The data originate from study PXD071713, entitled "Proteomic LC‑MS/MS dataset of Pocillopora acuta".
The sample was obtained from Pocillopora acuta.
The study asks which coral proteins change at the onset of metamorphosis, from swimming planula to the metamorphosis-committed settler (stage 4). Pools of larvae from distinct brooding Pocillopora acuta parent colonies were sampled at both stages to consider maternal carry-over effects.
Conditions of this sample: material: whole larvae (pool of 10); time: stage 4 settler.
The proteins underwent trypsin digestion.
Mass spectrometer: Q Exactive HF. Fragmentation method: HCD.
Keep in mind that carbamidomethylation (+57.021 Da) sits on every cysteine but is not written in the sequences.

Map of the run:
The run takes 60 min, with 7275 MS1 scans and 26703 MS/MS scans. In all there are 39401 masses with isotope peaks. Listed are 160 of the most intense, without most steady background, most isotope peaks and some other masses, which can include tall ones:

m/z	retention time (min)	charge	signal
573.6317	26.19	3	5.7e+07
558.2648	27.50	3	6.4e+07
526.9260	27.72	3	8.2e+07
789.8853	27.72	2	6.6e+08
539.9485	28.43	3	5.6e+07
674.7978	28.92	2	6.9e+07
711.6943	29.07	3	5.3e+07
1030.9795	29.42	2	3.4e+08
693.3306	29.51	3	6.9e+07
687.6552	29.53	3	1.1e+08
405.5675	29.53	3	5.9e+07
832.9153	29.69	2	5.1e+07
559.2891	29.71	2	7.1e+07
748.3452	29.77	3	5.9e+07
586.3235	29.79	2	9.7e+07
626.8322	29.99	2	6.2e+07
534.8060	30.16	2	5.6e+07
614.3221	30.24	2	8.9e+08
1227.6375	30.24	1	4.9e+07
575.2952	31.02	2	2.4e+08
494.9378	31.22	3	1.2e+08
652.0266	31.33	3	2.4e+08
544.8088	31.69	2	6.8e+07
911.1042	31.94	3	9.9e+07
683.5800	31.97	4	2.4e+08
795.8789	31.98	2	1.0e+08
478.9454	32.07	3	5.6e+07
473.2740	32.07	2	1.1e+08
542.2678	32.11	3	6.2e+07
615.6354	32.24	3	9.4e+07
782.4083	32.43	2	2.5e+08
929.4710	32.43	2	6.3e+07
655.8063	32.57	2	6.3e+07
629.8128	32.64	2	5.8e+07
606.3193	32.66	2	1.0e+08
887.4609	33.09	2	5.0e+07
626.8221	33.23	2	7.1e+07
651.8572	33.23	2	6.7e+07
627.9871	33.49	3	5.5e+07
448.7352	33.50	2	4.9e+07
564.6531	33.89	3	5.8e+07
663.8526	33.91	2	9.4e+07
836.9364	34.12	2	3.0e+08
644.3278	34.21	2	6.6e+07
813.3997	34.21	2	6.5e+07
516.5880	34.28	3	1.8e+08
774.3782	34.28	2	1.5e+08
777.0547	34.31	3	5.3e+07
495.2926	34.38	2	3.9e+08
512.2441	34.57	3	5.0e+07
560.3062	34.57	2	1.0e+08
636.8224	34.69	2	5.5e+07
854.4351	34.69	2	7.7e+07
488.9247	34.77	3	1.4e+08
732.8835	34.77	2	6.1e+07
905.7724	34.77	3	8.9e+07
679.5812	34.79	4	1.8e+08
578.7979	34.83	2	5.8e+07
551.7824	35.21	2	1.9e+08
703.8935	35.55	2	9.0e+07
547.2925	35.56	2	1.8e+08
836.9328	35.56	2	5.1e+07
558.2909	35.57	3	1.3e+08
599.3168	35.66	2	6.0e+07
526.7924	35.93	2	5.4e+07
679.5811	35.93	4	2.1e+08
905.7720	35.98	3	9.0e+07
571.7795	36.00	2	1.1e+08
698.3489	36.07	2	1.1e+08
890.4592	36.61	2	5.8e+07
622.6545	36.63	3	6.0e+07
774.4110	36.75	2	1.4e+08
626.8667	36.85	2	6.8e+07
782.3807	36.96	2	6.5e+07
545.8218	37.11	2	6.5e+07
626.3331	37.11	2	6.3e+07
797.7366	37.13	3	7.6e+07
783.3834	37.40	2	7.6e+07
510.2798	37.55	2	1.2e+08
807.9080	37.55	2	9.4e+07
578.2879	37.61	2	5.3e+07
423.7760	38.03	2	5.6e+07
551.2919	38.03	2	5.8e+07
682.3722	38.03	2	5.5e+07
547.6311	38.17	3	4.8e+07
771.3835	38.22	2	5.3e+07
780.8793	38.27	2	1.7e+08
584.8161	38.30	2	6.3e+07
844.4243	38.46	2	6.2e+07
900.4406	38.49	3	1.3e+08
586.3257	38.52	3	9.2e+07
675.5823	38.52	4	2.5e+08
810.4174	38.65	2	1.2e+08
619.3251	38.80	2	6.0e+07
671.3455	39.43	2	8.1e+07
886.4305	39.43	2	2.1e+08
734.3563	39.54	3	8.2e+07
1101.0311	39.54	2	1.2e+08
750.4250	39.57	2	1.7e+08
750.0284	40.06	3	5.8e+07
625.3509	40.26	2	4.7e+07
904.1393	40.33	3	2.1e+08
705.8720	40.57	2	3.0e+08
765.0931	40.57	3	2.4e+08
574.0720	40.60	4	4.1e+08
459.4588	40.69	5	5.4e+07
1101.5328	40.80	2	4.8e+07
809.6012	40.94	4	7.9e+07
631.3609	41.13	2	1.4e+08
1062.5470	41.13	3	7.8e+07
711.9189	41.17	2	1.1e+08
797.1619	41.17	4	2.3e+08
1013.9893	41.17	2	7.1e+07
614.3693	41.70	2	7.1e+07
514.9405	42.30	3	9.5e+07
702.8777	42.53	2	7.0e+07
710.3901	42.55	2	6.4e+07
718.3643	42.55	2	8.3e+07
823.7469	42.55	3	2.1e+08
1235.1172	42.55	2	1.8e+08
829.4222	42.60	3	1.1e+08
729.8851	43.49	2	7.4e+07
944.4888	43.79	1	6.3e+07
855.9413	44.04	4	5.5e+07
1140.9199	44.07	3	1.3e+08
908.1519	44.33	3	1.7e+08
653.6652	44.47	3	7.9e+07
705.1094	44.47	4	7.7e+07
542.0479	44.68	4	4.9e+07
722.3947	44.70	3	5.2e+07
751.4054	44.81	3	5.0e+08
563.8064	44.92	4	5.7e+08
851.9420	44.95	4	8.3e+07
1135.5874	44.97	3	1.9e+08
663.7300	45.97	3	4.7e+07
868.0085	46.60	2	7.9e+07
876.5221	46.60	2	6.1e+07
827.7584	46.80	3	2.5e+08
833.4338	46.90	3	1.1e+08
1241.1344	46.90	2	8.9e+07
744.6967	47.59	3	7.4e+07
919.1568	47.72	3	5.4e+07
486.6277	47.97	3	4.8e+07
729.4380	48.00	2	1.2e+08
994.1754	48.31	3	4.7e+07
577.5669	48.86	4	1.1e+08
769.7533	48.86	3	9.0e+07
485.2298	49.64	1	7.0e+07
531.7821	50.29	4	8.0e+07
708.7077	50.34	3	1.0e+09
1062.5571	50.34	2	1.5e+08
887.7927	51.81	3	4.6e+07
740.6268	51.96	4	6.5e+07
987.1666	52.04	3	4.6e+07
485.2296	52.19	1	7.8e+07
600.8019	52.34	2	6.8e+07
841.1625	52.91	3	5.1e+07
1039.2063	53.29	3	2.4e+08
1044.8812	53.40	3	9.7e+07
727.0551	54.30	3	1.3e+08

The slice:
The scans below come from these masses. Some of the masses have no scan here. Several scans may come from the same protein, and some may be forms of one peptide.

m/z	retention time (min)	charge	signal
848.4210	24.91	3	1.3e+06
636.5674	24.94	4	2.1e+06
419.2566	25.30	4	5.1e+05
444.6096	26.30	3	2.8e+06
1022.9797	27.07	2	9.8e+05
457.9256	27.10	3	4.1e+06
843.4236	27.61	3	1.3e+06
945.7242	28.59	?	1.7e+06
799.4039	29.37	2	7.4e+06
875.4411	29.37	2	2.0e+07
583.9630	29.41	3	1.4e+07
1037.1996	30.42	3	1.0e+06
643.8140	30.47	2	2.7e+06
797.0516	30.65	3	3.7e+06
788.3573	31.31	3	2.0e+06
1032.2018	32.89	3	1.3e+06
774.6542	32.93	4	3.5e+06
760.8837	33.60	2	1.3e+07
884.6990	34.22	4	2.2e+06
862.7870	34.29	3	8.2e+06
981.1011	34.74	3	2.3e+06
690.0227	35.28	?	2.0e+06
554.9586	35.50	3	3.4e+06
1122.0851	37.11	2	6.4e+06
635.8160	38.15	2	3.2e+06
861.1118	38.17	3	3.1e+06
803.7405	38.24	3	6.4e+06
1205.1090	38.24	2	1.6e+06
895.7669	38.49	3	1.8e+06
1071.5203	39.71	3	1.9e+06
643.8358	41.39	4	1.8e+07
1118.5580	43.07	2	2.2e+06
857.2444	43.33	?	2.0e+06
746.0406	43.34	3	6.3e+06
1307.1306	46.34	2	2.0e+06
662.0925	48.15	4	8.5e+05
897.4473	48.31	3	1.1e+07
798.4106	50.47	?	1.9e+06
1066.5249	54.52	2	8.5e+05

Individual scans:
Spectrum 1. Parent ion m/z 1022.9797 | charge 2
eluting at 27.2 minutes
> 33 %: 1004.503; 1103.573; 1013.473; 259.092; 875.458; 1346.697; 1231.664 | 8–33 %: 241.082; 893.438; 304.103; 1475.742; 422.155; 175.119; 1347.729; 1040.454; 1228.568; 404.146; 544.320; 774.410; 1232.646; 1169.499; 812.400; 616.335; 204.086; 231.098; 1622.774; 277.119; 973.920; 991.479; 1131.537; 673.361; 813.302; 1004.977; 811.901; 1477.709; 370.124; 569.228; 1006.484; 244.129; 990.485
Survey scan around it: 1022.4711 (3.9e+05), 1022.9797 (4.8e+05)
ID: unassigned

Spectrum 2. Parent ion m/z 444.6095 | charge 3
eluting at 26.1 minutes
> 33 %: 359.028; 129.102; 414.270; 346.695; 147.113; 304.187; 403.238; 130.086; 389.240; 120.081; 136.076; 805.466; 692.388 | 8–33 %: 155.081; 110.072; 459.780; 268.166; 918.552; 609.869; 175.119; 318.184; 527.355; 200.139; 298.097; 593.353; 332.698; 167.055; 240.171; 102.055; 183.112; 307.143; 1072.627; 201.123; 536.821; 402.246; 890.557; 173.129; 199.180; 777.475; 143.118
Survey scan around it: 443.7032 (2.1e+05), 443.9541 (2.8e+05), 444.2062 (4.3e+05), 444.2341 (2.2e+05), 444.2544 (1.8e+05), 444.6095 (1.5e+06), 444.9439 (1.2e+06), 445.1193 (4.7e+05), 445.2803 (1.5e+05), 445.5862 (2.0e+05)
ID: ILRDHGIIPGIK (confidence 0.99)
From: Fructose-bisphosphate aldolase (pdam_00014194, A0A3M6V532, Pocillopora damicornis)
What each peak is:
| m/z | ion |
|---|---|
| 147.113 | y1 |
| 414.270 | y4 |
| 527.355 | y5 |
| 609.869 | y11^2 |
| 318.184 | b5^2 |
| 692.388 | b6 |
| 346.695 | b6^2 |
| 805.466 | b7 |
| 403.238 | b7^2 |
| 918.552 | b8 |
| 459.780 | b8^2 |
| 1072.627 | b10 |
| 536.821 | b10^2 |
| 593.353 | b11^2 |
| 129.102 | y1-H2O |
| 130.086 | y1-NH3 |
| 199.180 | a2 |
| 777.475 | a7 |
| 890.557 | a8 |
| 155.081 | internal PG |
| 268.166 | internal IPG |
| 110.072 | immonium H |

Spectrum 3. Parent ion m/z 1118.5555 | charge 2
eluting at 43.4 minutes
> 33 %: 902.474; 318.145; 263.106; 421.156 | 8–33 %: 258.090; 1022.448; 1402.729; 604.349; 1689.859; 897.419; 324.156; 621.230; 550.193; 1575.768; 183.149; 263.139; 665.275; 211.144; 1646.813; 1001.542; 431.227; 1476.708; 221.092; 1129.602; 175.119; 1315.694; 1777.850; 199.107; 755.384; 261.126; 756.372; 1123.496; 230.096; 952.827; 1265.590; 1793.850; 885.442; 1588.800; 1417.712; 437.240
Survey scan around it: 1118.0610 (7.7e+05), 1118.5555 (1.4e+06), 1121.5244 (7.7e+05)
ID: TPFLMAGTSYADLLSHDIQR (confidence 0.90)
From: Trifunctional enzyme subunit beta, mitochondrial (PMEA_00003639, A0AAU9WAQ3, Pocillopora meandrina)
What each peak is:
| m/z | ion |
|---|---|
| 175.119 | y1 |
| 755.384 | y6 |
| 1417.712 | y12 |
| 1575.768 | y14 |
| 1646.813 | y15 |
| 1777.850 | y16 |
| 199.107 | b2 |

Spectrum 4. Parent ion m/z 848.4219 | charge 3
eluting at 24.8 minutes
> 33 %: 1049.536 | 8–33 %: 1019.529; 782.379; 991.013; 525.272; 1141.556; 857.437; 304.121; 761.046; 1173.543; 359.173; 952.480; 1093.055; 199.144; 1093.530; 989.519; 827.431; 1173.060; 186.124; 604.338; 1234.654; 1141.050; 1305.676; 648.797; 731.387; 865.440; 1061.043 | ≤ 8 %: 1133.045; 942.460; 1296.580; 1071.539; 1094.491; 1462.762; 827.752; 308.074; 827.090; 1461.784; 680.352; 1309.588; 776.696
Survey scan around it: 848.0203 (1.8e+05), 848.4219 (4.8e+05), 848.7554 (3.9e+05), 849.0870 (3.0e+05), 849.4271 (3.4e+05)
ID: VVCM(+15.99)GPGLHDGVAGKPSNFTINTR (confidence 0.99)
From: Calponin-homology (CH) domain-containing protein (PMEA_00004799, A0AAU9WHX4, Pocillopora meandrina)
What each peak is:
| m/z | ion |
|---|---|
| 604.338 | y5 |
| 865.440 | y7 |
| 952.480 | y8 |
| 1049.536 | y9 |
| 525.272 | y9^2 |
| 1234.654 | y11 |
| 1305.676 | y12 |
| 1461.784 | y14 |
| 731.387 | y14^2 |
| 857.437 | y16^2 |
| 991.013 | y19^2 |
| 1019.529 | y20^2 |
| 1093.055 | y21^2 |
| 1173.060 | y22^2 |
| 782.379 | y22^3 |
| 199.144 | b2 |
| 359.173 | b3 |
| 1309.588 | b13 |
| 1061.043 | y21-CH4SO^2 |
| 827.090 | p-CH4SO^3 |
| 186.124 | internal GK |
| 308.074 | internal CM(+15.99) |
| 827.431 | p-CH4SO^3 13C |

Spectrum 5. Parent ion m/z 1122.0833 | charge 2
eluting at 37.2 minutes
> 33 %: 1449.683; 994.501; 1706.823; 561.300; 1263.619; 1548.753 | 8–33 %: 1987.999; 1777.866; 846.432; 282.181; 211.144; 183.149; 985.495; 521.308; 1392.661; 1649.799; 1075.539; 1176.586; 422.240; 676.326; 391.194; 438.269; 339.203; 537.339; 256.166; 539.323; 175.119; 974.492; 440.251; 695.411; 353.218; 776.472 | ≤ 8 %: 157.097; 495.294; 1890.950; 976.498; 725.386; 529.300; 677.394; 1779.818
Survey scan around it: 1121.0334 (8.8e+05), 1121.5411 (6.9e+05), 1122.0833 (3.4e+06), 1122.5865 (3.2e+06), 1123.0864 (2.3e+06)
ID: GVVPLAGTVGESTTQGLDGLSER (confidence 0.99)
From: Fructose-bisphosphate aldolase (pdam_00014194, A0A3M6V532, Pocillopora damicornis)
What each peak is:
| m/z | ion |
|---|---|
| 175.119 | y1 |
| 391.194 | y3 |
| 561.300 | y5 |
| 676.326 | y6 |
| 846.432 | y8 |
| 974.492 | y9 |
| 1075.539 | y10 |
| 1176.586 | y11 |
| 1263.619 | y12 |
| 1392.661 | y13 |
| 1449.683 | y14 |
| 1548.753 | y15 |
| 1649.799 | y16 |
| 1706.823 | y17 |
| 1777.866 | y18 |
| 1890.950 | y19 |
| 1987.999 | y20 |
| 994.501 | y20^2 |
| 157.097 | b2 |
| 256.166 | b3 |
| 353.218 | b4 |
| 537.339 | b6 |
| 695.411 | b8 |
| 985.495 | y20-H2O^2 |
| 677.394 | b8-H2O |
| 776.472 | b9-H2O |
| 183.149 | internal PL-CO |
| 211.144 | internal PL |
| 282.181 | internal PLA |
| 339.203 | internal PLAG |
| 440.251 | internal PLAGT |
| 539.323 | internal PLAGTV |

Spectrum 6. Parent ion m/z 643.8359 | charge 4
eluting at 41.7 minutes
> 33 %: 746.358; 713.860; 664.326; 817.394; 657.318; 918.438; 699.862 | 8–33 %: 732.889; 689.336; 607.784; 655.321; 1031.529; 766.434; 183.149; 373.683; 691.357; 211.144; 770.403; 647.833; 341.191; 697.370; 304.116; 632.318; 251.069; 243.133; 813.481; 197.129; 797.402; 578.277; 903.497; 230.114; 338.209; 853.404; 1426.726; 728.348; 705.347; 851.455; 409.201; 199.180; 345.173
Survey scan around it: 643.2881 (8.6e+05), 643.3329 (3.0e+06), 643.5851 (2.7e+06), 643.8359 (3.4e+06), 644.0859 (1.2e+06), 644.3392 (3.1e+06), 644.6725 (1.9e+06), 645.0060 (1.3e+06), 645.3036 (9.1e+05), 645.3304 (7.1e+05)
ID: none found

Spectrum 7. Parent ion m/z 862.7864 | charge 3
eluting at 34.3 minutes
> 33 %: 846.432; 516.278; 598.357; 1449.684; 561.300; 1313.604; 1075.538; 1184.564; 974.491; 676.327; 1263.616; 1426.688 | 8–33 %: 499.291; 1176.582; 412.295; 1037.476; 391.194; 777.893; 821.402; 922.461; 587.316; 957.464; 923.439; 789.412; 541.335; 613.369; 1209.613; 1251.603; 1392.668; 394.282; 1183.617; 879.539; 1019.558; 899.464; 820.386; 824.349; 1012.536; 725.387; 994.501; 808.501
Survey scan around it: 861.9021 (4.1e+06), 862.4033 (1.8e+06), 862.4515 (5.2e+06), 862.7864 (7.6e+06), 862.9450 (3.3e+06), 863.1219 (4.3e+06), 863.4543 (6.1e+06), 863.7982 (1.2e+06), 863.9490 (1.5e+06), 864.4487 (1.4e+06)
ID: VDKGVVPLAGTVGESTTQGLDGLSER via the M+1 peak (confidence 0.99)
From: Fructose-bisphosphate aldolase (pdam_00014194, A0A3M6V532, Pocillopora damicornis)
What each peak is:
| m/z | ion |
|---|---|
| 391.194 | y3 |
| 561.300 | y5 |
| 676.327 | y6 |
| 789.412 | y7 |
| 846.432 | y8 |
| 974.491 | y9 |
| 1075.538 | y10 |
| 1176.582 | y11 |
| 1263.616 | y12 |
| 1392.668 | y13 |
| 1449.684 | y14 |
| 994.501 | y20^2 |
| 499.291 | b5 |
| 598.357 | b6 |
| 808.501 | b8 |
| 879.539 | b9 |
| 957.464 | y9-NH3 |

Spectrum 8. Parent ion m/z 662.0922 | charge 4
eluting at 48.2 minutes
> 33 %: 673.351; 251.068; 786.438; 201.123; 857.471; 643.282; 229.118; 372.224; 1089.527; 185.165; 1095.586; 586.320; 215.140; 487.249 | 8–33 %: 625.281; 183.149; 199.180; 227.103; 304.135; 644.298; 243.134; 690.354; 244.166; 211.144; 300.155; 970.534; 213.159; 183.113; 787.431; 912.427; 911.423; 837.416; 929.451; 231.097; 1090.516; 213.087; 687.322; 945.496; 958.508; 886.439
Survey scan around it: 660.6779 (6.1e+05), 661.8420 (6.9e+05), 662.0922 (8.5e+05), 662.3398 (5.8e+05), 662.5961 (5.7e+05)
ID: VGEAAEFTVNALEAGSGALALSVDGPAK via the M+1 peak (confidence 0.85); else something else (confidence 0.15)
From: Calponin-homology (CH) domain-containing protein (PMEA_00004799, A0AAU9WHX4, Pocillopora meandrina)
What each peak is:
| m/z | ion |
|---|---|
| 372.224 | y4 |
| 487.249 | y5 |
| 586.320 | y6 |
| 673.351 | y7 |
| 786.438 | y8 |
| 857.471 | y9 |
| 1089.527 | b11 |
| 201.123 | y2-NH3 |
| 886.439 | b9-H2O |

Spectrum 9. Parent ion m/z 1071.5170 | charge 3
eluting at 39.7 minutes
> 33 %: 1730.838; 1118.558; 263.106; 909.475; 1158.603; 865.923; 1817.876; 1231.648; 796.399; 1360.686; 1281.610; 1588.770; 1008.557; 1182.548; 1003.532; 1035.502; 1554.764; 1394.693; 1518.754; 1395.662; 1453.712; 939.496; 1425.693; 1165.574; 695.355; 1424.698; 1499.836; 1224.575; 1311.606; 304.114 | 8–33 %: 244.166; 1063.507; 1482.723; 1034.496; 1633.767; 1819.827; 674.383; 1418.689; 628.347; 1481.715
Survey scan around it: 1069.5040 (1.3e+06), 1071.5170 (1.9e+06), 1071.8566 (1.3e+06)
ID: GYKIDDLETM(+15.99)VISPDGTELDSEIIETSPK via the M+1 peak (confidence 0.90)
From: Calponin-homology (CH) domain-containing protein (PMEA_00004799, A0AAU9WHX4, Pocillopora meandrina)
What each peak is:
| m/z | ion |
|---|---|
| 244.166 | y2 |
| 674.383 | y6 |
| 1003.532 | y9 |
| 1118.558 | y10 |
| 1231.648 | y11 |
| 1360.686 | y12 |
| 1518.754 | y14 |
| 1633.767 | y15 |
| 1730.838 | y16 |
| 865.923 | y16^2 |
| 1817.876 | y17 |
| 1035.502 | b9 |
| 1182.548 | b10 |
| 1281.610 | b11 |
| 1394.693 | b12 |
| 1481.715 | b13 |
| 1482.723 | b13 13C |

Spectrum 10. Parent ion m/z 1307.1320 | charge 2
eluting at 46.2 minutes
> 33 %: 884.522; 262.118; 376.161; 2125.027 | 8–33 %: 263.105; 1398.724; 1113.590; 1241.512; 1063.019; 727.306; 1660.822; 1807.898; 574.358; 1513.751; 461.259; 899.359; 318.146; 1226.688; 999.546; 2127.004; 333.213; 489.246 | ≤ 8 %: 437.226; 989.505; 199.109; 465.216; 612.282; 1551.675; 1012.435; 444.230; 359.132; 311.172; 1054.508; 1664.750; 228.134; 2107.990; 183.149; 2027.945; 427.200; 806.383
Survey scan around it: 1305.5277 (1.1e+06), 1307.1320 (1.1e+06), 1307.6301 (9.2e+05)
ID: LNNFPGYFFDGDINDPNVLQSVK (confidence 0.75); else something else (confidence 0.25)
What each peak is:
| m/z | ion |
|---|---|
| 333.213 | y3 |
| 574.358 | y5 |
| 884.522 | y8 |
| 999.546 | y9 |
| 1113.590 | y10 |
| 1398.724 | y13 |
| 1513.751 | y14 |
| 1660.822 | y15 |
| 1807.898 | y16 |
| 2125.027 | y19 |
| 1063.019 | y19^2 |
| 228.134 | b2 |
| 489.246 | b4 |
| 806.383 | b7 |
| 2107.990 | y19-NH3 |
| 1054.508 | y19-NH3^2 |
| 262.118 | internal NF |
| 263.105 | internal FD |
| 311.172 | internal PNV |
| 318.146 | internal PGY |
| 376.161 | internal NNF |
| 465.216 | internal FPGY |
| 612.282 | internal PGYFF |
| 727.306 | internal PGYFFD |

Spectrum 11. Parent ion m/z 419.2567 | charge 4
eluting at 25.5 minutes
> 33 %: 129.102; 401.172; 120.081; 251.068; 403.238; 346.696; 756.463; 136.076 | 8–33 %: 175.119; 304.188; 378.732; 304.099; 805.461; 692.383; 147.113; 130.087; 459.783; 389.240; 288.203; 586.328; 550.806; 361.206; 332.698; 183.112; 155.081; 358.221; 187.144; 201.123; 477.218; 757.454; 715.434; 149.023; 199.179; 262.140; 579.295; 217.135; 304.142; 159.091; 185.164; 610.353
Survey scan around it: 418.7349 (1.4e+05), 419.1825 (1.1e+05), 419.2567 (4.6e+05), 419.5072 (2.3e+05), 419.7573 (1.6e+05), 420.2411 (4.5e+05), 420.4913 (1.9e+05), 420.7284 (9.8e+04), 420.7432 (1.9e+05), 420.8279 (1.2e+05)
Relative to scan 2, the neutral mass is about 342.19 Da heavier. Shared peaks include scan 2's b6, b6^2, b7, b7^2, b8^2 and y1. Moved by the same mass: scan 2's y4 to 756.463 (y7 here).
ID: ILRDHGIIPGIKVDK (confidence 0.90)
From: Fructose-bisphosphate aldolase (pdam_00014194, A0A3M6V532, Pocillopora damicornis)
What each peak is:
| m/z | ion |
|---|---|
| 147.113 | y1 |
| 262.140 | y2 |
| 361.206 | y3 |
| 756.463 | y7 |
| 378.732 | y7^2 |
| 692.383 | b6 |
| 346.696 | b6^2 |
| 805.461 | b7 |
| 403.238 | b7^2 |
| 459.783 | b8^2 |
| 129.102 | y1-H2O |
| 130.087 | y1-NH3 |
| 199.179 | a2 |
| 610.353 | internal PGIKVD |

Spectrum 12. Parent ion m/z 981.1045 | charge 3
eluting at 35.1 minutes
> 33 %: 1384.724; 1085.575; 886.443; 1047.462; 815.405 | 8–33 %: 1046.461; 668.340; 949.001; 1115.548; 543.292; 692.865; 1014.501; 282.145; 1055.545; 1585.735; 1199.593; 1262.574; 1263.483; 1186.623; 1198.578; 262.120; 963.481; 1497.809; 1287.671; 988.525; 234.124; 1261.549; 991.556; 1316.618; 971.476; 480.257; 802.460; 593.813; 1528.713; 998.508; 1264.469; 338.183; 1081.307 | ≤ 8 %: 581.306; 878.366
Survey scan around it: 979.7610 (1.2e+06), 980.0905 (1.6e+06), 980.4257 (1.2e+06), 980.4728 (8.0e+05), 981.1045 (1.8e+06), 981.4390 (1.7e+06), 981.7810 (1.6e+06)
ID: CTDNGDGSCNISYLPTTPGEYTIHIR (confidence 0.90)
From: Calponin-homology (CH) domain-containing protein (PMEA_00004799, A0AAU9WHX4, Pocillopora meandrina)
What each peak is:
| m/z | ion |
|---|---|
| 802.460 | y6 |
| 988.525 | y8 |
| 1085.575 | y9 |
| 543.292 | y9^2 |
| 1186.623 | y10 |
| 593.813 | y10^2 |
| 1287.671 | y11 |
| 1384.724 | y12 |
| 692.865 | y12^2 |
| 1497.809 | y13 |
Further peaks fit a co-eluting peptide: GTNYFEGYSEDVNAQM(+15.99)TQAFSTAAYR (3+, m/z 979.76): y2 338.183, y4 480.257, y5 581.306, y6 668.340, y7 815.405, y8 886.443, y9 1014.501, y10 1115.548, b11 1263.483

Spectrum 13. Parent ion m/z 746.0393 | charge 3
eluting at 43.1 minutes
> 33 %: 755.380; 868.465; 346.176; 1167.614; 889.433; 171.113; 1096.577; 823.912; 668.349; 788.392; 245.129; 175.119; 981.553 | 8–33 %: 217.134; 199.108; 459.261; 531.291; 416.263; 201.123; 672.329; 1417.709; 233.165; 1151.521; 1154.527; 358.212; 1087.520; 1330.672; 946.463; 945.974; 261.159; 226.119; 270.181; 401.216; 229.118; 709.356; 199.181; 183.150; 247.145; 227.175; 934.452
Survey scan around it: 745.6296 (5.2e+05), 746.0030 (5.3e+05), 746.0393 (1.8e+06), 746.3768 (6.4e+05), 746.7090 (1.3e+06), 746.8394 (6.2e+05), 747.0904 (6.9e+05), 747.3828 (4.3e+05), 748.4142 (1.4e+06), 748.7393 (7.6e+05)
The same neutral mass as scan 3, at another charge and at about the same time. Recurring here: scan 3's b2, y1, y6 and y12.
ID: TPFLMAGTSYADLLSHDIQR (confidence 0.99)
From: Trifunctional enzyme subunit beta, mitochondrial (PMEA_00003639, A0AAU9WAQ3, Pocillopora meandrina)
What each peak is:
| m/z | ion |
|---|---|
| 175.119 | y1 |
| 416.263 | y3 |
| 531.291 | y4 |
| 668.349 | y5 |
| 755.380 | y6 |
| 868.465 | y7 |
| 981.553 | y8 |
| 1096.577 | y9 |
| 1167.614 | y10 |
| 1330.672 | y11 |
| 1417.709 | y12 |
| 709.356 | y12^2 |
| 788.392 | y14^2 |
| 823.912 | y15^2 |
| 889.433 | y16^2 |
| 945.974 | y17^2 |
| 199.108 | b2 |
| 346.176 | b3 |
| 459.261 | b4 |
| 171.113 | a2 |
| 199.181 | internal LL-CO |
| 201.123 | internal LS |
| 217.134 | internal PF-CO |
| 227.175 | internal LL |
| 229.118 | internal DL |
| 233.165 | internal FL-CO |
| 245.129 | internal PF |
| 261.159 | internal FL |
| 358.212 | internal PFL |

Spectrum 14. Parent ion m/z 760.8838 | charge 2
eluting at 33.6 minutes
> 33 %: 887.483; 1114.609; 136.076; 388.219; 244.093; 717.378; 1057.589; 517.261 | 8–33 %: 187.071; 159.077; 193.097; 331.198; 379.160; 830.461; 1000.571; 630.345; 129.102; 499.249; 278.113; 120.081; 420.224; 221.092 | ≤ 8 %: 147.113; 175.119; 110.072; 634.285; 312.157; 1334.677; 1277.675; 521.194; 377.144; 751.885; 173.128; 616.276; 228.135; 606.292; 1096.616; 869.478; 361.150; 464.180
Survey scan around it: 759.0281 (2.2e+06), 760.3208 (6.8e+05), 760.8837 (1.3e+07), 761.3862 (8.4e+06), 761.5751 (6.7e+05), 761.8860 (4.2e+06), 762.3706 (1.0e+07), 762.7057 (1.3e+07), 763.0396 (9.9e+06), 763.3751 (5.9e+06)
ID: DAGYGGLGLSIEGPSK (confidence 0.99)
From: Calponin-homology (CH) domain-containing protein (PMEA_00004799, A0AAU9WHX4, Pocillopora meandrina)
What each peak is:
| m/z | ion |
|---|---|
| 147.113 | y1 |
| 331.198 | y3 |
| 388.219 | y4 |
| 517.261 | y5 |
| 630.345 | y6 |
| 717.378 | y7 |
| 830.461 | y8 |
| 887.483 | y9 |
| 1000.571 | y10 |
| 1057.589 | y11 |
| 1114.609 | y12 |
| 1277.675 | y13 |
| 187.071 | b2 |
| 244.093 | b3 |
| 464.180 | b5 |
| 521.194 | b6 |
| 634.285 | b7 |
| 129.102 | y1-H2O |
| 499.249 | y5-H2O |
| 869.478 | y9-H2O |
| 616.276 | b7-H2O |
| 159.077 | a2 |
| 606.292 | a7 |
| 751.885 | p-H2O^2 |
| 193.097 | internal GY-CO |
| 221.092 | internal GY |
| 228.135 | internal GGL |
| 278.113 | internal GYG |
| 136.076 | immonium Y |

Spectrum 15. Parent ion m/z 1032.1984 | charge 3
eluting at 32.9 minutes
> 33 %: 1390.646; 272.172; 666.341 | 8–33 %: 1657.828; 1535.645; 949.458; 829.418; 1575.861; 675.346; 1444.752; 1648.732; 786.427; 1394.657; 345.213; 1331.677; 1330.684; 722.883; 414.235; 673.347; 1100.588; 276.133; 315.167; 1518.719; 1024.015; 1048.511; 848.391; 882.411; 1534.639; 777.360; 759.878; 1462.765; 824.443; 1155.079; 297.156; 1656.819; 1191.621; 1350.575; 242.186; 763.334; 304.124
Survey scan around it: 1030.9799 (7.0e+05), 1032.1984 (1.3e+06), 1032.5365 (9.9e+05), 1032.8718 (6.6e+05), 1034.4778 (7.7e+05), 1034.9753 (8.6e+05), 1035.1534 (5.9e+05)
ID: ALVDHHIYLEGTLLKPNMVTAGQSCPTK via the M+1 peak (confidence 0.90)
From: Fructose-bisphosphate aldolase (pdam_00014194, A0A3M6V532, Pocillopora damicornis)
What each peak is:
| m/z | ion |
|---|---|
| 345.213 | y3 |
| 777.360 | y7 |
| 848.391 | y8 |
| 949.458 | y9 |
| 1048.511 | y10 |
| 1390.646 | y13 |
| 1518.719 | y14 |
| 759.878 | y14^2 |
| 673.347 | b6 |
| 786.427 | b7 |
| 1191.621 | b10 |
| 675.346 | b12^2 |
| 1462.765 | b13 |
| 1575.861 | b14 |
| 1331.677 | b12-H2O |
| 666.341 | b12-H2O^2 |
| 1444.752 | b13-H2O |
| 722.883 | b13-H2O^2 |
| 242.186 | internal LK |

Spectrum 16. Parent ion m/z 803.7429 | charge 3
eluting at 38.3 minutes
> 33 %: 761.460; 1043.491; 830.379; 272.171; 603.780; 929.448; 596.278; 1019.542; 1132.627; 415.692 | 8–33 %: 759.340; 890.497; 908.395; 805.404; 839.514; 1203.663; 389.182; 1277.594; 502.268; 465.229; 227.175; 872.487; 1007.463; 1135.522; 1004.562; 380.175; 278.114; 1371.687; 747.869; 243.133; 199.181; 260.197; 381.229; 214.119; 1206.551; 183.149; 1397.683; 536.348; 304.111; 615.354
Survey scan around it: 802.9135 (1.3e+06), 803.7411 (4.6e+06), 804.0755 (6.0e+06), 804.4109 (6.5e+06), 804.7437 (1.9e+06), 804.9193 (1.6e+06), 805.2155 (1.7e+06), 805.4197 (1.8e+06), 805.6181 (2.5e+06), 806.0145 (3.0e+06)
ID: HTGSNVYAVNYALEEPGAYILK (confidence 0.99)
From: Calponin-homology (CH) domain-containing protein (PMEA_00004799, A0AAU9WHX4, Pocillopora meandrina)
What each peak is:
| m/z | ion |
|---|---|
| 260.197 | y2 |
| 536.348 | y4 |
| 761.460 | y7 |
| 381.229 | y7^2 |
| 890.497 | y8 |
| 1019.542 | y9 |
| 1132.627 | y10 |
| 1203.663 | y11 |
| 596.278 | b6 |
| 759.340 | b7 |
| 380.175 | b7^2 |
| 830.379 | b8 |
| 415.692 | b8^2 |
| 929.448 | b9 |
| 465.229 | b9^2 |
| 1043.491 | b10 |
| 1206.551 | b11 |
| 603.780 | b11^2 |
| 1277.594 | b12 |
| 872.487 | y8-H2O |
| 199.181 | internal IL-CO |
| 214.119 | internal NV |
| 227.175 | internal IL |
| 243.133 | internal LE |
| 278.114 | internal NY |
| 389.182 | internal PGAY |
| 502.268 | internal PGAYI |
| 615.354 | internal PGAYIL |

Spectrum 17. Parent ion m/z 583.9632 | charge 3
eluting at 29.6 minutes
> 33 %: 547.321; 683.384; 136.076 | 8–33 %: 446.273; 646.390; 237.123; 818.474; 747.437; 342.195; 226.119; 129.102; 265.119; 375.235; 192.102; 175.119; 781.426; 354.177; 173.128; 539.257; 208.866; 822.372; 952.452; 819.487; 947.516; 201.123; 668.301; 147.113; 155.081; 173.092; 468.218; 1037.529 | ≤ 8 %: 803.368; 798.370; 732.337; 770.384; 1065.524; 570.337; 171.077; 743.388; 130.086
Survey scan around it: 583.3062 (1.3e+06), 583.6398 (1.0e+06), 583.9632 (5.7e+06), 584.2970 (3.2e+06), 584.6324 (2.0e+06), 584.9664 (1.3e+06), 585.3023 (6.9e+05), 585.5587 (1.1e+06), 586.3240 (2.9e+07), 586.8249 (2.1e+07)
ID: YTPQQNAEATVTALSR (confidence 0.99)
From: Fructose-bisphosphate aldolase (pdam_00014194, A0A3M6V532, Pocillopora damicornis)
What each peak is:
| m/z | ion |
|---|---|
| 175.119 | y1 |
| 375.235 | y3 |
| 446.273 | y4 |
| 547.321 | y5 |
| 646.390 | y6 |
| 747.437 | y7 |
| 818.474 | y8 |
| 947.516 | y9 |
| 743.388 | y14^2 |
| 265.119 | b2 |
| 732.337 | b6 |
| 803.368 | b7 |
| 237.123 | a2 |
| 155.081 | internal AT-H2O |
| 173.092 | internal AT |
| 173.128 | internal TV-CO |
| 201.123 | internal TV |
| 226.119 | internal PQ |
| 354.177 | internal PQQ |
| 468.218 | internal PQQN |
| 539.257 | internal PQQNA |
| 668.301 | internal PQQNAE |
| 136.076 | immonium Y |

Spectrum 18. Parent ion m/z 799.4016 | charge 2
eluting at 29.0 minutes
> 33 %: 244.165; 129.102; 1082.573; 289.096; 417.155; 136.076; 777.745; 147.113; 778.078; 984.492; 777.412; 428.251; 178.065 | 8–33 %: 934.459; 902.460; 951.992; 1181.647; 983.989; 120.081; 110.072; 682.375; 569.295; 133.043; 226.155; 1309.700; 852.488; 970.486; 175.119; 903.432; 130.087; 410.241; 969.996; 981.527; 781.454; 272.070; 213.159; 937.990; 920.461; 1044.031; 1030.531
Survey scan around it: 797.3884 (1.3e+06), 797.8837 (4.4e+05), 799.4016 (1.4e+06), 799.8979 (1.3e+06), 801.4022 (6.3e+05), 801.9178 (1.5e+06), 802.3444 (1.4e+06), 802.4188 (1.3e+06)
ID: CQQVTEAVLSATYK (confidence 0.99)
From: Fructose-bisphosphate aldolase (pdam_00014194, A0A3M6V532, Pocillopora damicornis)
What each peak is:
| m/z | ion |
|---|---|
| 147.113 | y1 |
| 569.295 | y5 |
| 682.375 | y6 |
| 781.454 | y7 |
| 852.488 | y8 |
| 981.527 | y9 |
| 1082.573 | y10 |
| 1181.647 | y11 |
| 1309.700 | y12 |
| 289.096 | b2 |
| 417.155 | b3 |
| 129.102 | y1-H2O |
| 130.087 | y1-NH3 |
| 272.070 | b2-NH3 |
| 133.043 | a1 |
| 136.076 | immonium Y |

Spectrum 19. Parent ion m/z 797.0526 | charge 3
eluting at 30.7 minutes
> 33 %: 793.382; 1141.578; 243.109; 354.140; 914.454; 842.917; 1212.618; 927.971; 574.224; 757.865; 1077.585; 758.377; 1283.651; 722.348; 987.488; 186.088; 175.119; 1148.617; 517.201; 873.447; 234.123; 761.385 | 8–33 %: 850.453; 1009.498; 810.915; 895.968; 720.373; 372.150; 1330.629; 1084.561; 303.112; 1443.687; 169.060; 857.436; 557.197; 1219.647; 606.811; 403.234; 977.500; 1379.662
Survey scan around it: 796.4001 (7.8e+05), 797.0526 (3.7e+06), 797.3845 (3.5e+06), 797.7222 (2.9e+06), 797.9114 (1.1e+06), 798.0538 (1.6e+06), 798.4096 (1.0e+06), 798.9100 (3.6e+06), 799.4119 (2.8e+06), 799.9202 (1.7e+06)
ID: EGGQYGLVAACAAGGLGHAM(+15.99)VVER (confidence 0.99)
From: Trifunctional enzyme subunit beta, mitochondrial (PMEA_00003639, A0AAU9WAQ3, Pocillopora meandrina)
What each peak is:
| m/z | ion |
|---|---|
| 175.119 | y1 |
| 403.234 | y3 |
| 720.373 | y6 |
| 857.436 | y7 |
| 914.454 | y8 |
| 1084.561 | y10 |
| 1141.578 | y11 |
| 1212.618 | y12 |
| 606.811 | y12^2 |
| 1283.651 | y13 |
| 1443.687 | y14 |
| 722.348 | y14^2 |
| 757.865 | y15^2 |
| 793.382 | y16^2 |
| 842.917 | y17^2 |
| 927.971 | y19^2 |
| 1009.498 | y20^2 |
| 372.150 | b4 |
| 850.453 | y8-CH4SO |
| 1077.585 | y11-CH4SO |
| 1148.617 | y12-CH4SO |
| 761.385 | y16-CH4SO^2 |
| 810.915 | y17-CH4SO^2 |
| 895.968 | y19-CH4SO^2 |
| 977.500 | y20-CH4SO^2 |
| 169.060 | b2-H2O |
| 354.140 | b4-H2O |
| 517.201 | b5-H2O |
| 574.224 | b6-H2O |
| 186.088 | internal GQ |
| 243.109 | internal GGQ |
| 303.112 | internal AAC |

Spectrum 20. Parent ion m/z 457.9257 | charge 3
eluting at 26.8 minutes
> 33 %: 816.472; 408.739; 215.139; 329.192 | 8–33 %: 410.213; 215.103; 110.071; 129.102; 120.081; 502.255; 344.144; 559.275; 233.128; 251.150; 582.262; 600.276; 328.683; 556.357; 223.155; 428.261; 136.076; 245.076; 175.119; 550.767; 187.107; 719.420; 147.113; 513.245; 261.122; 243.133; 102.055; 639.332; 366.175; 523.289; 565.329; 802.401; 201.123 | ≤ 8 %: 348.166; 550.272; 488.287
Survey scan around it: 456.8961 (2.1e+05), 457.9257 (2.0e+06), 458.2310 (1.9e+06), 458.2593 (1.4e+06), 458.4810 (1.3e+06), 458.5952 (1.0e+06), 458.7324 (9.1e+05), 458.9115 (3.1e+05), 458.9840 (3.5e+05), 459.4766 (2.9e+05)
ID: LEDVVPYKVPGR (confidence 0.99)
From: Trifunctional enzyme subunit beta, mitochondrial (PMEA_00003639, A0AAU9WAQ3, Pocillopora meandrina)
What each peak is:
| m/z | ion |
|---|---|
| 175.119 | y1 |
| 329.192 | y3 |
| 428.261 | y4 |
| 556.357 | y5 |
| 719.420 | y6 |
| 816.472 | y7 |
| 408.739 | y7^2 |
| 243.133 | b2 |
| 215.139 | a2 |
| 187.107 | internal DV-CO |
| 215.103 | internal DV |
| 233.128 | internal PY-CO |
| 245.076 | internal ED |
| 261.122 | internal PY |
| 344.144 | internal EDV |
| 488.287 | internal VPYK |
| 102.055 | immonium E |
| 136.076 | immonium Y |

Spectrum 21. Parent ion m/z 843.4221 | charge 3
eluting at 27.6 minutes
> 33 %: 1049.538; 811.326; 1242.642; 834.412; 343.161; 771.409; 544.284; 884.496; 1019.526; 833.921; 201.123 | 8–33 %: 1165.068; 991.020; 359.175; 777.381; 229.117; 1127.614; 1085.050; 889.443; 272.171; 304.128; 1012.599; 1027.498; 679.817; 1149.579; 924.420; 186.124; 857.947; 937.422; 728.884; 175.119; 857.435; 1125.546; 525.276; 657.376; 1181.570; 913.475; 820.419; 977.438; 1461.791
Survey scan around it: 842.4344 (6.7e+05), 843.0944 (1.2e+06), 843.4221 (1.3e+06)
ID: VVCMGPGLHDGVAGKPSNFTINTR via the M+1 peak (confidence 0.90)
From: Calponin-homology (CH) domain-containing protein (PMEA_00004799, A0AAU9WHX4, Pocillopora meandrina)
What each peak is:
| m/z | ion |
|---|---|
| 175.119 | y1 |
| 1049.538 | y9 |
| 525.276 | y9^2 |
| 1461.791 | y14 |
| 857.435 | y16^2 |
| 991.020 | y19^2 |
| 1019.526 | y20^2 |
| 1085.050 | y21^2 |
| 1165.068 | y22^2 |
| 359.175 | b3 |
| 343.161 | internal DGVA |

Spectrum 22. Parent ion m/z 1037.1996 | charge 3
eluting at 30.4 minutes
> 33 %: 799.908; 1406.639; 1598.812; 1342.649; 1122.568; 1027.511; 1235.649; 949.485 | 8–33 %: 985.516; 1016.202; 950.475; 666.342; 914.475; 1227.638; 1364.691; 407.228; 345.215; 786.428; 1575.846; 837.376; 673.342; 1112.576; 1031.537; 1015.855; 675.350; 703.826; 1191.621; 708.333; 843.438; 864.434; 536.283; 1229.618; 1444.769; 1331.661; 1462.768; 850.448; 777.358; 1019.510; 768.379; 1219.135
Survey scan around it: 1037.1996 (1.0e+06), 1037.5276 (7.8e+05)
ID: ALVDHHIYLEGTLLKPNM(+15.99)VTAGQSCPTK (confidence 0.90)
From: Fructose-bisphosphate aldolase (pdam_00014194, A0A3M6V532, Pocillopora damicornis)
What each peak is:
| m/z | ion |
|---|---|
| 345.215 | y3 |
| 777.358 | y7 |
| 1406.639 | y13 |
| 703.826 | y13^2 |
| 1219.135 | y22^2 |
| 536.283 | b5 |
| 673.342 | b6 |
| 786.428 | b7 |
| 949.485 | b8 |
| 1191.621 | b10 |
| 675.350 | b12^2 |
| 1462.768 | b13 |
| 1575.846 | b14 |
| 1031.537 | b18^2 |
| 1342.649 | y13-CH4SO |
| 1331.661 | b12-H2O |
| 666.342 | b12-H2O^2 |
| 1444.769 | b13-H2O |
Further peaks fit a co-eluting peptide: SGTVEPHELHAALTSFGYR (2+, m/z 1036.51): b7 708.333, b8 837.376, y7 843.438, y8 914.475, y9 985.516, y10 1122.568, y11 1235.649, y12 1364.691, y14 1598.812

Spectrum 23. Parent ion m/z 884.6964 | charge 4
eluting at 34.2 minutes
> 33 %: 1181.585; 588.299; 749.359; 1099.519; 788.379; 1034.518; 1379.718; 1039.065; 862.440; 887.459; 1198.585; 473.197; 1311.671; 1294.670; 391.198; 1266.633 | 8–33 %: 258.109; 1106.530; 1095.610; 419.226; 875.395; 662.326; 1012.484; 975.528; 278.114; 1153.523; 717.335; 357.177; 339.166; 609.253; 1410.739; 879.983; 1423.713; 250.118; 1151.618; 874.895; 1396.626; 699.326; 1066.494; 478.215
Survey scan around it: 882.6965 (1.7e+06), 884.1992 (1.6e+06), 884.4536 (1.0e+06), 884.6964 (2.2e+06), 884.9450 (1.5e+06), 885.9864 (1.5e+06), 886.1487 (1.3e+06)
ID: LKPAFVKPHGSVTAAN(+0.98)ASFLTDGASACLIMSEDK via the M+1 peak (confidence 0.40); else LKPAFVKPHGSVTAANASFLTDGASACLIMSEDK via the M+2 peak (confidence 0.15); else something else (confidence 0.45)
From: Trifunctional enzyme subunit beta, mitochondrial (PMEA_00003639, A0AAU9WAQ3, Pocillopora meandrina), if the peptide is right
What each peak is, taking the likeliest candidate:
| m/z | ion |
|---|---|
| 478.215 | y4 |
| 609.253 | y5 |
| 1066.494 | y9 |
| 1153.523 | y10 |

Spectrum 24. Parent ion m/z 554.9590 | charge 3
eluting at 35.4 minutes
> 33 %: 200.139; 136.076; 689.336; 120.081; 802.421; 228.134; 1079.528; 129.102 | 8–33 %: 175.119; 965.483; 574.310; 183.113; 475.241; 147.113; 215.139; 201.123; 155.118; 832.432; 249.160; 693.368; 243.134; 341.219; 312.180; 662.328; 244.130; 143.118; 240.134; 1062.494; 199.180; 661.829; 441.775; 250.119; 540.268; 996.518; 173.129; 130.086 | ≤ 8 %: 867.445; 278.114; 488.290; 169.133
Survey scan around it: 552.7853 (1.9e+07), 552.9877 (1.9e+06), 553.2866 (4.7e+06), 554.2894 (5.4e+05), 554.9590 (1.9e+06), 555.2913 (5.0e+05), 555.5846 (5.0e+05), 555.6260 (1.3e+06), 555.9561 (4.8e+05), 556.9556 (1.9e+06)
ID: NLISGVNYLDVYHR (confidence 0.99)
From: Enoyl reductase (ER) domain-containing protein (pdam_00018713, A0A3M6TYP5, Pocillopora damicornis)
What each peak is:
| m/z | ion |
|---|---|
| 175.119 | y1 |
| 312.180 | y2 |
| 475.241 | y3 |
| 574.310 | y4 |
| 689.336 | y5 |
| 802.421 | y6 |
| 965.483 | y7 |
| 1079.528 | y8 |
| 540.268 | y8^2 |
| 661.829 | y11^2 |
| 228.134 | b2 |
| 341.219 | b3 |
| 1062.494 | y8-NH3 |
| 200.139 | a2 |
| 173.129 | internal IS-CO |
| 183.113 | internal IS-H2O |
| 201.123 | internal IS |
| 244.130 | internal SGV |
| 250.119 | internal NY-CO |
| 278.114 | internal NY |
| 136.076 | immonium Y |
| 662.328 | y11^2 13C |

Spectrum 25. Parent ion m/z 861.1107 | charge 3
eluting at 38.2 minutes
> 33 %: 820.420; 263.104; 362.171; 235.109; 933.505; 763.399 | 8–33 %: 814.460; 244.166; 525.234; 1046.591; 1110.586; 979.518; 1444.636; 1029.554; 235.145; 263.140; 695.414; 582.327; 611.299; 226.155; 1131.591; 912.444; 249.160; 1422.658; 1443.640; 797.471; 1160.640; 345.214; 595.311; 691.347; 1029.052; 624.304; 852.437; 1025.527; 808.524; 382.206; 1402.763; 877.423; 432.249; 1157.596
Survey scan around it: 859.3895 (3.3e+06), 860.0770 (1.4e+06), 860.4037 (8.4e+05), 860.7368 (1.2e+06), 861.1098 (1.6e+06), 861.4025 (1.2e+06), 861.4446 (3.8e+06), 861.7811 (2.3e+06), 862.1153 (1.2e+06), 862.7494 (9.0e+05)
ID: DFVYVSQDPKDQLLLGPAYSTPK (confidence 0.99)
From: Trifunctional enzyme subunit beta, mitochondrial (PMEA_00003639, A0AAU9WAQ3, Pocillopora meandrina)
What each peak is:
| m/z | ion |
|---|---|
| 244.166 | y2 |
| 345.214 | y3 |
| 432.249 | y4 |
| 595.311 | y5 |
| 763.399 | y7 |
| 382.206 | y7^2 |
| 820.420 | y8 |
| 933.505 | y9 |
| 1046.591 | y10 |
| 1402.763 | y13 |
| 814.460 | y15^2 |
| 979.518 | y18^2 |
| 1029.052 | y19^2 |
| 1110.586 | y20^2 |
| 263.104 | b2 |
| 362.171 | b3 |
| 525.234 | b4 |
| 624.304 | b5 |
| 1422.658 | b12 |
| 226.155 | y2-H2O |
| 1029.554 | y10-NH3 |
| 235.109 | a2 |
| 235.145 | internal VY-CO |
| 263.140 | internal VY |
| 582.327 | internal PKDQL |
| 695.414 | internal PKDQLL |

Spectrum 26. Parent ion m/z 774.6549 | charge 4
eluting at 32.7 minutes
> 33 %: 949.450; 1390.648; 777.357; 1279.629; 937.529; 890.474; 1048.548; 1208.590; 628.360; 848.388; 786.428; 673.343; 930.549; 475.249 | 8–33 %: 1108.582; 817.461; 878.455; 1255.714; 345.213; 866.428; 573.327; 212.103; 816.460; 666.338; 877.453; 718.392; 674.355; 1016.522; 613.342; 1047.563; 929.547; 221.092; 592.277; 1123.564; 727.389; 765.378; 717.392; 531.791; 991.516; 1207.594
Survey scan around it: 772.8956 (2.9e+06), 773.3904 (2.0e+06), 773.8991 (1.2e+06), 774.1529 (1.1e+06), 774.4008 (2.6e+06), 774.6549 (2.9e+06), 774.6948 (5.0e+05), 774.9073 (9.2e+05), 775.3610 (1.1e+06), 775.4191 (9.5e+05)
ID: ALVDHHIYLEGTLLKPNMVTAGQSCPTK via the M+2 peak (confidence 0.90)
From: Fructose-bisphosphate aldolase (pdam_00014194, A0A3M6V532, Pocillopora damicornis)
What each peak is:
| m/z | ion |
|---|---|
| 345.213 | y3 |
| 592.277 | y5 |
| 777.357 | y7 |
| 848.388 | y8 |
| 949.450 | y9 |
| 1390.648 | y13 |
| 1016.522 | y19^2 |
| 673.343 | b6 |
| 786.428 | b7 |
| 475.249 | b8^2 |
| 531.791 | b9^2 |
| 666.338 | b12-H2O^2 |

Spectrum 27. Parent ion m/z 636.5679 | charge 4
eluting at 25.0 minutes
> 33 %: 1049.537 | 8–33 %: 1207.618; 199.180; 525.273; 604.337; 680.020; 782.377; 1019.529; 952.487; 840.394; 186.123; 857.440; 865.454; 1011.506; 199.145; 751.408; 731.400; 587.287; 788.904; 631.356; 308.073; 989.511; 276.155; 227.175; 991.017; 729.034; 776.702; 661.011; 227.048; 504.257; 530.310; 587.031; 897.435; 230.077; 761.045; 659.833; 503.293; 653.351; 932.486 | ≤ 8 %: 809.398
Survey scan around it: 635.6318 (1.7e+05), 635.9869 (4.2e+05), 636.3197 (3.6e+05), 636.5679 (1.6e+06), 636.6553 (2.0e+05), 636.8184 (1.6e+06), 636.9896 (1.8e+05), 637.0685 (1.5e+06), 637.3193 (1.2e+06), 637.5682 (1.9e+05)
Same neutral mass as scan 4, at another charge and at about the same time. The peaks in common include that scan's y8, y9, y9^2, y14^2, y16^2, y19^2, y20^2 and y22^3.
ID: VVCM(+15.99)GPGLHDGVAGKPSNFTINTR (confidence 0.99)
From: Calponin-homology (CH) domain-containing protein (PMEA_00004799, A0AAU9WHX4, Pocillopora meandrina)
What each peak is:
| m/z | ion |
|---|---|
| 503.293 | y4 |
| 604.337 | y5 |
| 751.408 | y6 |
| 865.454 | y7 |
| 952.487 | y8 |
| 1049.537 | y9 |
| 525.273 | y9^2 |
| 653.351 | y12^2 |
| 731.400 | y14^2 |
| 788.904 | y15^2 |
| 857.440 | y16^2 |
| 991.017 | y19^2 |
| 661.011 | y19^3 |
| 1019.529 | y20^2 |
| 680.020 | y20^3 |
| 729.034 | y21^3 |
| 782.377 | y22^3 |
| 587.031 | y22^4 |
| 199.145 | b2 |
| 186.123 | internal GK |
| 308.073 | internal CM(+15.99) |
| 587.287 | y22^4 13C |

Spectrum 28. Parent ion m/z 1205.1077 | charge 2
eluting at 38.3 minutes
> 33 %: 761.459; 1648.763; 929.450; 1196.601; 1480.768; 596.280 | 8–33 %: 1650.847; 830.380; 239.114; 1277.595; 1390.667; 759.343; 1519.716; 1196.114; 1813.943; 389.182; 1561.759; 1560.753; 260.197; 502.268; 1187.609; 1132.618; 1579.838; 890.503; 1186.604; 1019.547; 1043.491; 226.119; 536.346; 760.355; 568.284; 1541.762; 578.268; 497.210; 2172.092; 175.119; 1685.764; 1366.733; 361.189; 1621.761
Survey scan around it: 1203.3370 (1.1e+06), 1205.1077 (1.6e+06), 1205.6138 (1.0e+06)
The same neutral mass as scan 16, in a different charge state and at about the same time. The peaks in common include scan 16's b10, b12, y2, y4, y7, y8, y9 and y10.
ID: HTGSNVYAVNYALEEPGAYILK (confidence 0.99)
From: Calponin-homology (CH) domain-containing protein (PMEA_00004799, A0AAU9WHX4, Pocillopora meandrina)
What each peak is:
| m/z | ion |
|---|---|
| 260.197 | y2 |
| 536.346 | y4 |
| 761.459 | y7 |
| 890.503 | y8 |
| 1019.547 | y9 |
| 1132.618 | y10 |
| 1366.733 | y12 |
| 1480.768 | y13 |
| 1579.838 | y14 |
| 1813.943 | y16 |
| 239.114 | b2 |
| 497.210 | b5 |
| 596.280 | b6 |
| 759.343 | b7 |
| 830.380 | b8 |
| 929.450 | b9 |
| 1043.491 | b10 |
| 1277.595 | b12 |
| 1390.667 | b13 |
| 1519.716 | b14 |
| 760.355 | b14^2 |
| 1648.763 | b15 |
| 578.268 | b6-H2O |
| 568.284 | a6 |
| 1196.114 | p-H2O^2 |
| 1196.601 | p-NH3^2 |
| 226.119 | internal PGA |
| 389.182 | internal PGAY |
| 502.268 | internal PGAYI |

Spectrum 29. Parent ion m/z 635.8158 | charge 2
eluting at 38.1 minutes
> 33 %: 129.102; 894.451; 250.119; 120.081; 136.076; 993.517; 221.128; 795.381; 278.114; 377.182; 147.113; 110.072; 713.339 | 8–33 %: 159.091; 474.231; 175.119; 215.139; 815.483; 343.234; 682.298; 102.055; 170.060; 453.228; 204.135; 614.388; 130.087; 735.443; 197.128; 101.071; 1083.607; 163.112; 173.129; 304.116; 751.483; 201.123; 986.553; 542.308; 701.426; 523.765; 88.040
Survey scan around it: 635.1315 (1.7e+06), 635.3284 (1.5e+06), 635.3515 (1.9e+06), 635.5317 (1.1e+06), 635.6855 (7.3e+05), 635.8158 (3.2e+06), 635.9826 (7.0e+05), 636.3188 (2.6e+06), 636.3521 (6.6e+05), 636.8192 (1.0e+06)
ID: NYVVLNDMFR (confidence 0.99)
From: Nuclear transport factor 2 (PMEA_00012789, A0AAU9WUG5, Pocillopora meandrina)
What each peak is:
| m/z | ion |
|---|---|
| 175.119 | y1 |
| 453.228 | y3 |
| 682.298 | y5 |
| 795.381 | y6 |
| 894.451 | y7 |
| 993.517 | y8 |
| 278.114 | b2 |
| 377.182 | b3 |
| 250.119 | a2 |
| 88.040 | immonium D |
| 120.081 | immonium F |
| 136.076 | immonium Y |

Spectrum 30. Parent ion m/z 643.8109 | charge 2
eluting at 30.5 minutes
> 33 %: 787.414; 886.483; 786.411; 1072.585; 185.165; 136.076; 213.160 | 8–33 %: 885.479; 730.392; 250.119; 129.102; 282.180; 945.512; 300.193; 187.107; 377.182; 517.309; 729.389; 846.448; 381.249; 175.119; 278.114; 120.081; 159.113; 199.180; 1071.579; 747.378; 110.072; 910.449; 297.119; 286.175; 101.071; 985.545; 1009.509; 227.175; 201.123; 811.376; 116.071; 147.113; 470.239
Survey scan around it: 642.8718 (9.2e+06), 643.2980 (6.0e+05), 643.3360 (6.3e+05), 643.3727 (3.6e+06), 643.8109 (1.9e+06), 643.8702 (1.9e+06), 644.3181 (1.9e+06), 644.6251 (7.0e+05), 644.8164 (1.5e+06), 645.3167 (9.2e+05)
Compared with scan 29, this peptide measures about 15.99 Da heavier. The peaks in common include scan 29's b2, b3 and y1. Shifted by that mass: scan 29's y6 to 811.376, y7 to 910.449, y8 to 1009.509.
ID: NYVVLNDM(+15.99)FR (confidence 0.90)
From: Nuclear transport factor 2 (PMEA_00012789, A0AAU9WUG5, Pocillopora meandrina)
What each peak is:
| m/z | ion |
|---|---|
| 175.119 | y1 |
| 811.376 | y6 |
| 910.449 | y7 |
| 1009.509 | y8 |
| 278.114 | b2 |
| 377.182 | b3 |
| 747.378 | y6-CH4SO |
| 846.448 | y7-CH4SO |
| 945.512 | y8-CH4SO |
| 250.119 | a2 |
| 120.081 | immonium F |
| 136.076 | immonium Y |
Further peaks fit a co-eluting peptide: LVSVVGPDSVVGR (2+, m/z 642.37): b2 213.160, b3 300.193, y5 517.309, y7 729.389, y8 786.411, y9 885.479, y11 1071.579

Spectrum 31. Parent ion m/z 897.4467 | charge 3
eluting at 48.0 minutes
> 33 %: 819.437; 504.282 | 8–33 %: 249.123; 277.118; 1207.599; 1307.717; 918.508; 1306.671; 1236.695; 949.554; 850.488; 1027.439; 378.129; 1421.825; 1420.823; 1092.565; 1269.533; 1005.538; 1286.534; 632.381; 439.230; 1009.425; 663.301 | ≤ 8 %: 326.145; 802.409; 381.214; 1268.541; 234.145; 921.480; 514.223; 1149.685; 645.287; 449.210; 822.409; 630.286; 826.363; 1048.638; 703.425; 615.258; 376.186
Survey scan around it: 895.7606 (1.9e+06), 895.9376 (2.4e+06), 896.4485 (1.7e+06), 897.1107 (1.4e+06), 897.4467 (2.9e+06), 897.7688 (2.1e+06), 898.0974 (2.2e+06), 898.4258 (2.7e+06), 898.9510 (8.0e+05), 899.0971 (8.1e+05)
ID: not identified
Several fragments fit a peptide of similar m/z: FEFDDVAADCVLASTVVFAKPPYK (3+, m/z 897.11): b2 277.118, y4 504.282, y5 632.381, y7 850.488, y8 949.554, y11 1236.695, y13 1420.823

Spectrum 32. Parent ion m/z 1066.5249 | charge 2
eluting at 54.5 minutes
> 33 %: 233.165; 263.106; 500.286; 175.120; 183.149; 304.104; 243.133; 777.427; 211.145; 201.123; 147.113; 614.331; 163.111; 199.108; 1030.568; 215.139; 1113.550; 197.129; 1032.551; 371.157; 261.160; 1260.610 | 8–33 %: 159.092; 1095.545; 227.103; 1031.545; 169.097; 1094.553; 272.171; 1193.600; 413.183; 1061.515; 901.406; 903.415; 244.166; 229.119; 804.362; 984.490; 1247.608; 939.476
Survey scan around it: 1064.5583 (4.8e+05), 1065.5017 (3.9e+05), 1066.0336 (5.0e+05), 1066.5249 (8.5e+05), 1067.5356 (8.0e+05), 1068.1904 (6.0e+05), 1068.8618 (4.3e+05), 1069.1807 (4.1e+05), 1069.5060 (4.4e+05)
ID: no confident match

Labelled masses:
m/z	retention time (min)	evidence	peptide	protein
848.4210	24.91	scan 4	VVCM(+15.99)GPGLHDGVAGKPSNFTINTR	Calponin-homology (CH) domain-containing protein (A0AAU9WHX4)
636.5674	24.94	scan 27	VVCM(+15.99)GPGLHDGVAGKPSNFTINTR	Calponin-homology (CH) domain-containing protein (A0AAU9WHX4)
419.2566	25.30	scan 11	ILRDHGIIPGIKVDK	Fructose-bisphosphate aldolase (A0A3M6V532)
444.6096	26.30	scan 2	ILRDHGIIPGIK	Fructose-bisphosphate aldolase (A0A3M6V532)
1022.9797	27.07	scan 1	unknown	-
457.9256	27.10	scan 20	LEDVVPYKVPGR	Trifunctional enzyme subunit beta, mitochondrial (A0AAU9WAQ3)
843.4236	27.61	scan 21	VVCMGPGLHDGVAGKPSNFTINTR via the M+1 peak	Calponin-homology (CH) domain-containing protein (A0AAU9WHX4)
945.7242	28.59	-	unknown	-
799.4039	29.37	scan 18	CQQVTEAVLSATYK	Fructose-bisphosphate aldolase (A0A3M6V532)
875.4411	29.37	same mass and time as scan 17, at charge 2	YTPQQNAEATVTALSR	Fructose-bisphosphate aldolase (A0A3M6V532)
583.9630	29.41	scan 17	YTPQQNAEATVTALSR	Fructose-bisphosphate aldolase (A0A3M6V532)
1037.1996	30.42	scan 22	ALVDHHIYLEGTLLKPNM(+15.99)VTAGQSCPTK	Fructose-bisphosphate aldolase (A0A3M6V532)
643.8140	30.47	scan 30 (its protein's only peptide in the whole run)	NYVVLNDM(+15.99)FR	Nuclear transport factor 2 (A0AAU9WUG5) (rests on one peptide)
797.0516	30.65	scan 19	EGGQYGLVAACAAGGLGHAM(+15.99)VVER	Trifunctional enzyme subunit beta, mitochondrial (A0AAU9WAQ3)
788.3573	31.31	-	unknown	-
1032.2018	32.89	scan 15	ALVDHHIYLEGTLLKPNMVTAGQSCPTK via the M+1 peak	Fructose-bisphosphate aldolase (A0A3M6V532)
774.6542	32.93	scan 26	ALVDHHIYLEGTLLKPNMVTAGQSCPTK via the M+2 peak	Fructose-bisphosphate aldolase (A0A3M6V532)
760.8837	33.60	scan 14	DAGYGGLGLSIEGPSK	Calponin-homology (CH) domain-containing protein (A0AAU9WHX4)
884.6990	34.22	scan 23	LKPAFVKPHGSVTAAN(+0.98)ASFLTDGASACLIMSEDK via the M+1 peak (only a guess)	Trifunctional enzyme subunit beta, mitochondrial (A0AAU9WAQ3), if the peptide is right
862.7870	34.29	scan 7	VDKGVVPLAGTVGESTTQGLDGLSER via the M+1 peak	Fructose-bisphosphate aldolase (A0A3M6V532)
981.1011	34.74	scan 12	CTDNGDGSCNISYLPTTPGEYTIHIR	Calponin-homology (CH) domain-containing protein (A0AAU9WHX4)
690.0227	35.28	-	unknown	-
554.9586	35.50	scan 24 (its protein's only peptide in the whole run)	NLISGVNYLDVYHR	Enoyl reductase (ER) domain-containing protein (A0A3M6TYP5) (rests on one peptide)
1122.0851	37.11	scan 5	GVVPLAGTVGESTTQGLDGLSER	Fructose-bisphosphate aldolase (A0A3M6V532)
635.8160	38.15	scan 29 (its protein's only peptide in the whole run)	NYVVLNDMFR	Nuclear transport factor 2 (A0AAU9WUG5) (rests on one peptide)
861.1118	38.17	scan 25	DFVYVSQDPKDQLLLGPAYSTPK	Trifunctional enzyme subunit beta, mitochondrial (A0AAU9WAQ3)
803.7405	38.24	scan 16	HTGSNVYAVNYALEEPGAYILK	Calponin-homology (CH) domain-containing protein (A0AAU9WHX4)
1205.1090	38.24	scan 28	HTGSNVYAVNYALEEPGAYILK	Calponin-homology (CH) domain-containing protein (A0AAU9WHX4)
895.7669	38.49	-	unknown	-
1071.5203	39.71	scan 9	GYKIDDLETM(+15.99)VISPDGTELDSEIIETSPK via the M+1 peak	Calponin-homology (CH) domain-containing protein (A0AAU9WHX4)
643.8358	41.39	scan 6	unknown	-
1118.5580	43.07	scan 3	TPFLMAGTSYADLLSHDIQR	Trifunctional enzyme subunit beta, mitochondrial (A0AAU9WAQ3)
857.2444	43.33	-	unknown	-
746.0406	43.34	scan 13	TPFLMAGTSYADLLSHDIQR	Trifunctional enzyme subunit beta, mitochondrial (A0AAU9WAQ3)
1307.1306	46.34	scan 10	LNNFPGYFFDGDINDPNVLQSVK (uncertain)	-
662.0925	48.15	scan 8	VGEAAEFTVNALEAGSGALALSVDGPAK via the M+1 peak	Calponin-homology (CH) domain-containing protein (A0AAU9WHX4)
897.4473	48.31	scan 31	unknown	-
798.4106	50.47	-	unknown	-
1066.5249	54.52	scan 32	unknown	-

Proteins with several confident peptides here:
- Scans 2, 5, 7, 11, 15, 17, 18, 22 and 26: 7 peptides of Fructose-bisphosphate aldolase (pdam_00014194, A0A3M6V532, Pocillopora damicornis). These scans cover residues 94-131 and 199-256 of its 359 residues.
- Scans 3, 13, 19, 20 and 25: 4 peptides of Trifunctional enzyme subunit beta, mitochondrial (PMEA_00003639, A0AAU9WAQ3, Pocillopora meandrina). These scans cover residues 91-110, 290-301, 369-391 and 478-501 of its 504 residues. Scan 23 may belong here too.
- Scans 4, 8, 9, 12, 14, 16, 21, 27 and 28: 6 peptides of Calponin-homology (CH) domain-containing protein (PMEA_00004799, A0AAU9WHX4, Pocillopora meandrina). These scans cover residues 2526-2565, 2666-2694, 2786-2811, 2944-2971 and 3080-3101 of its 3118 residues.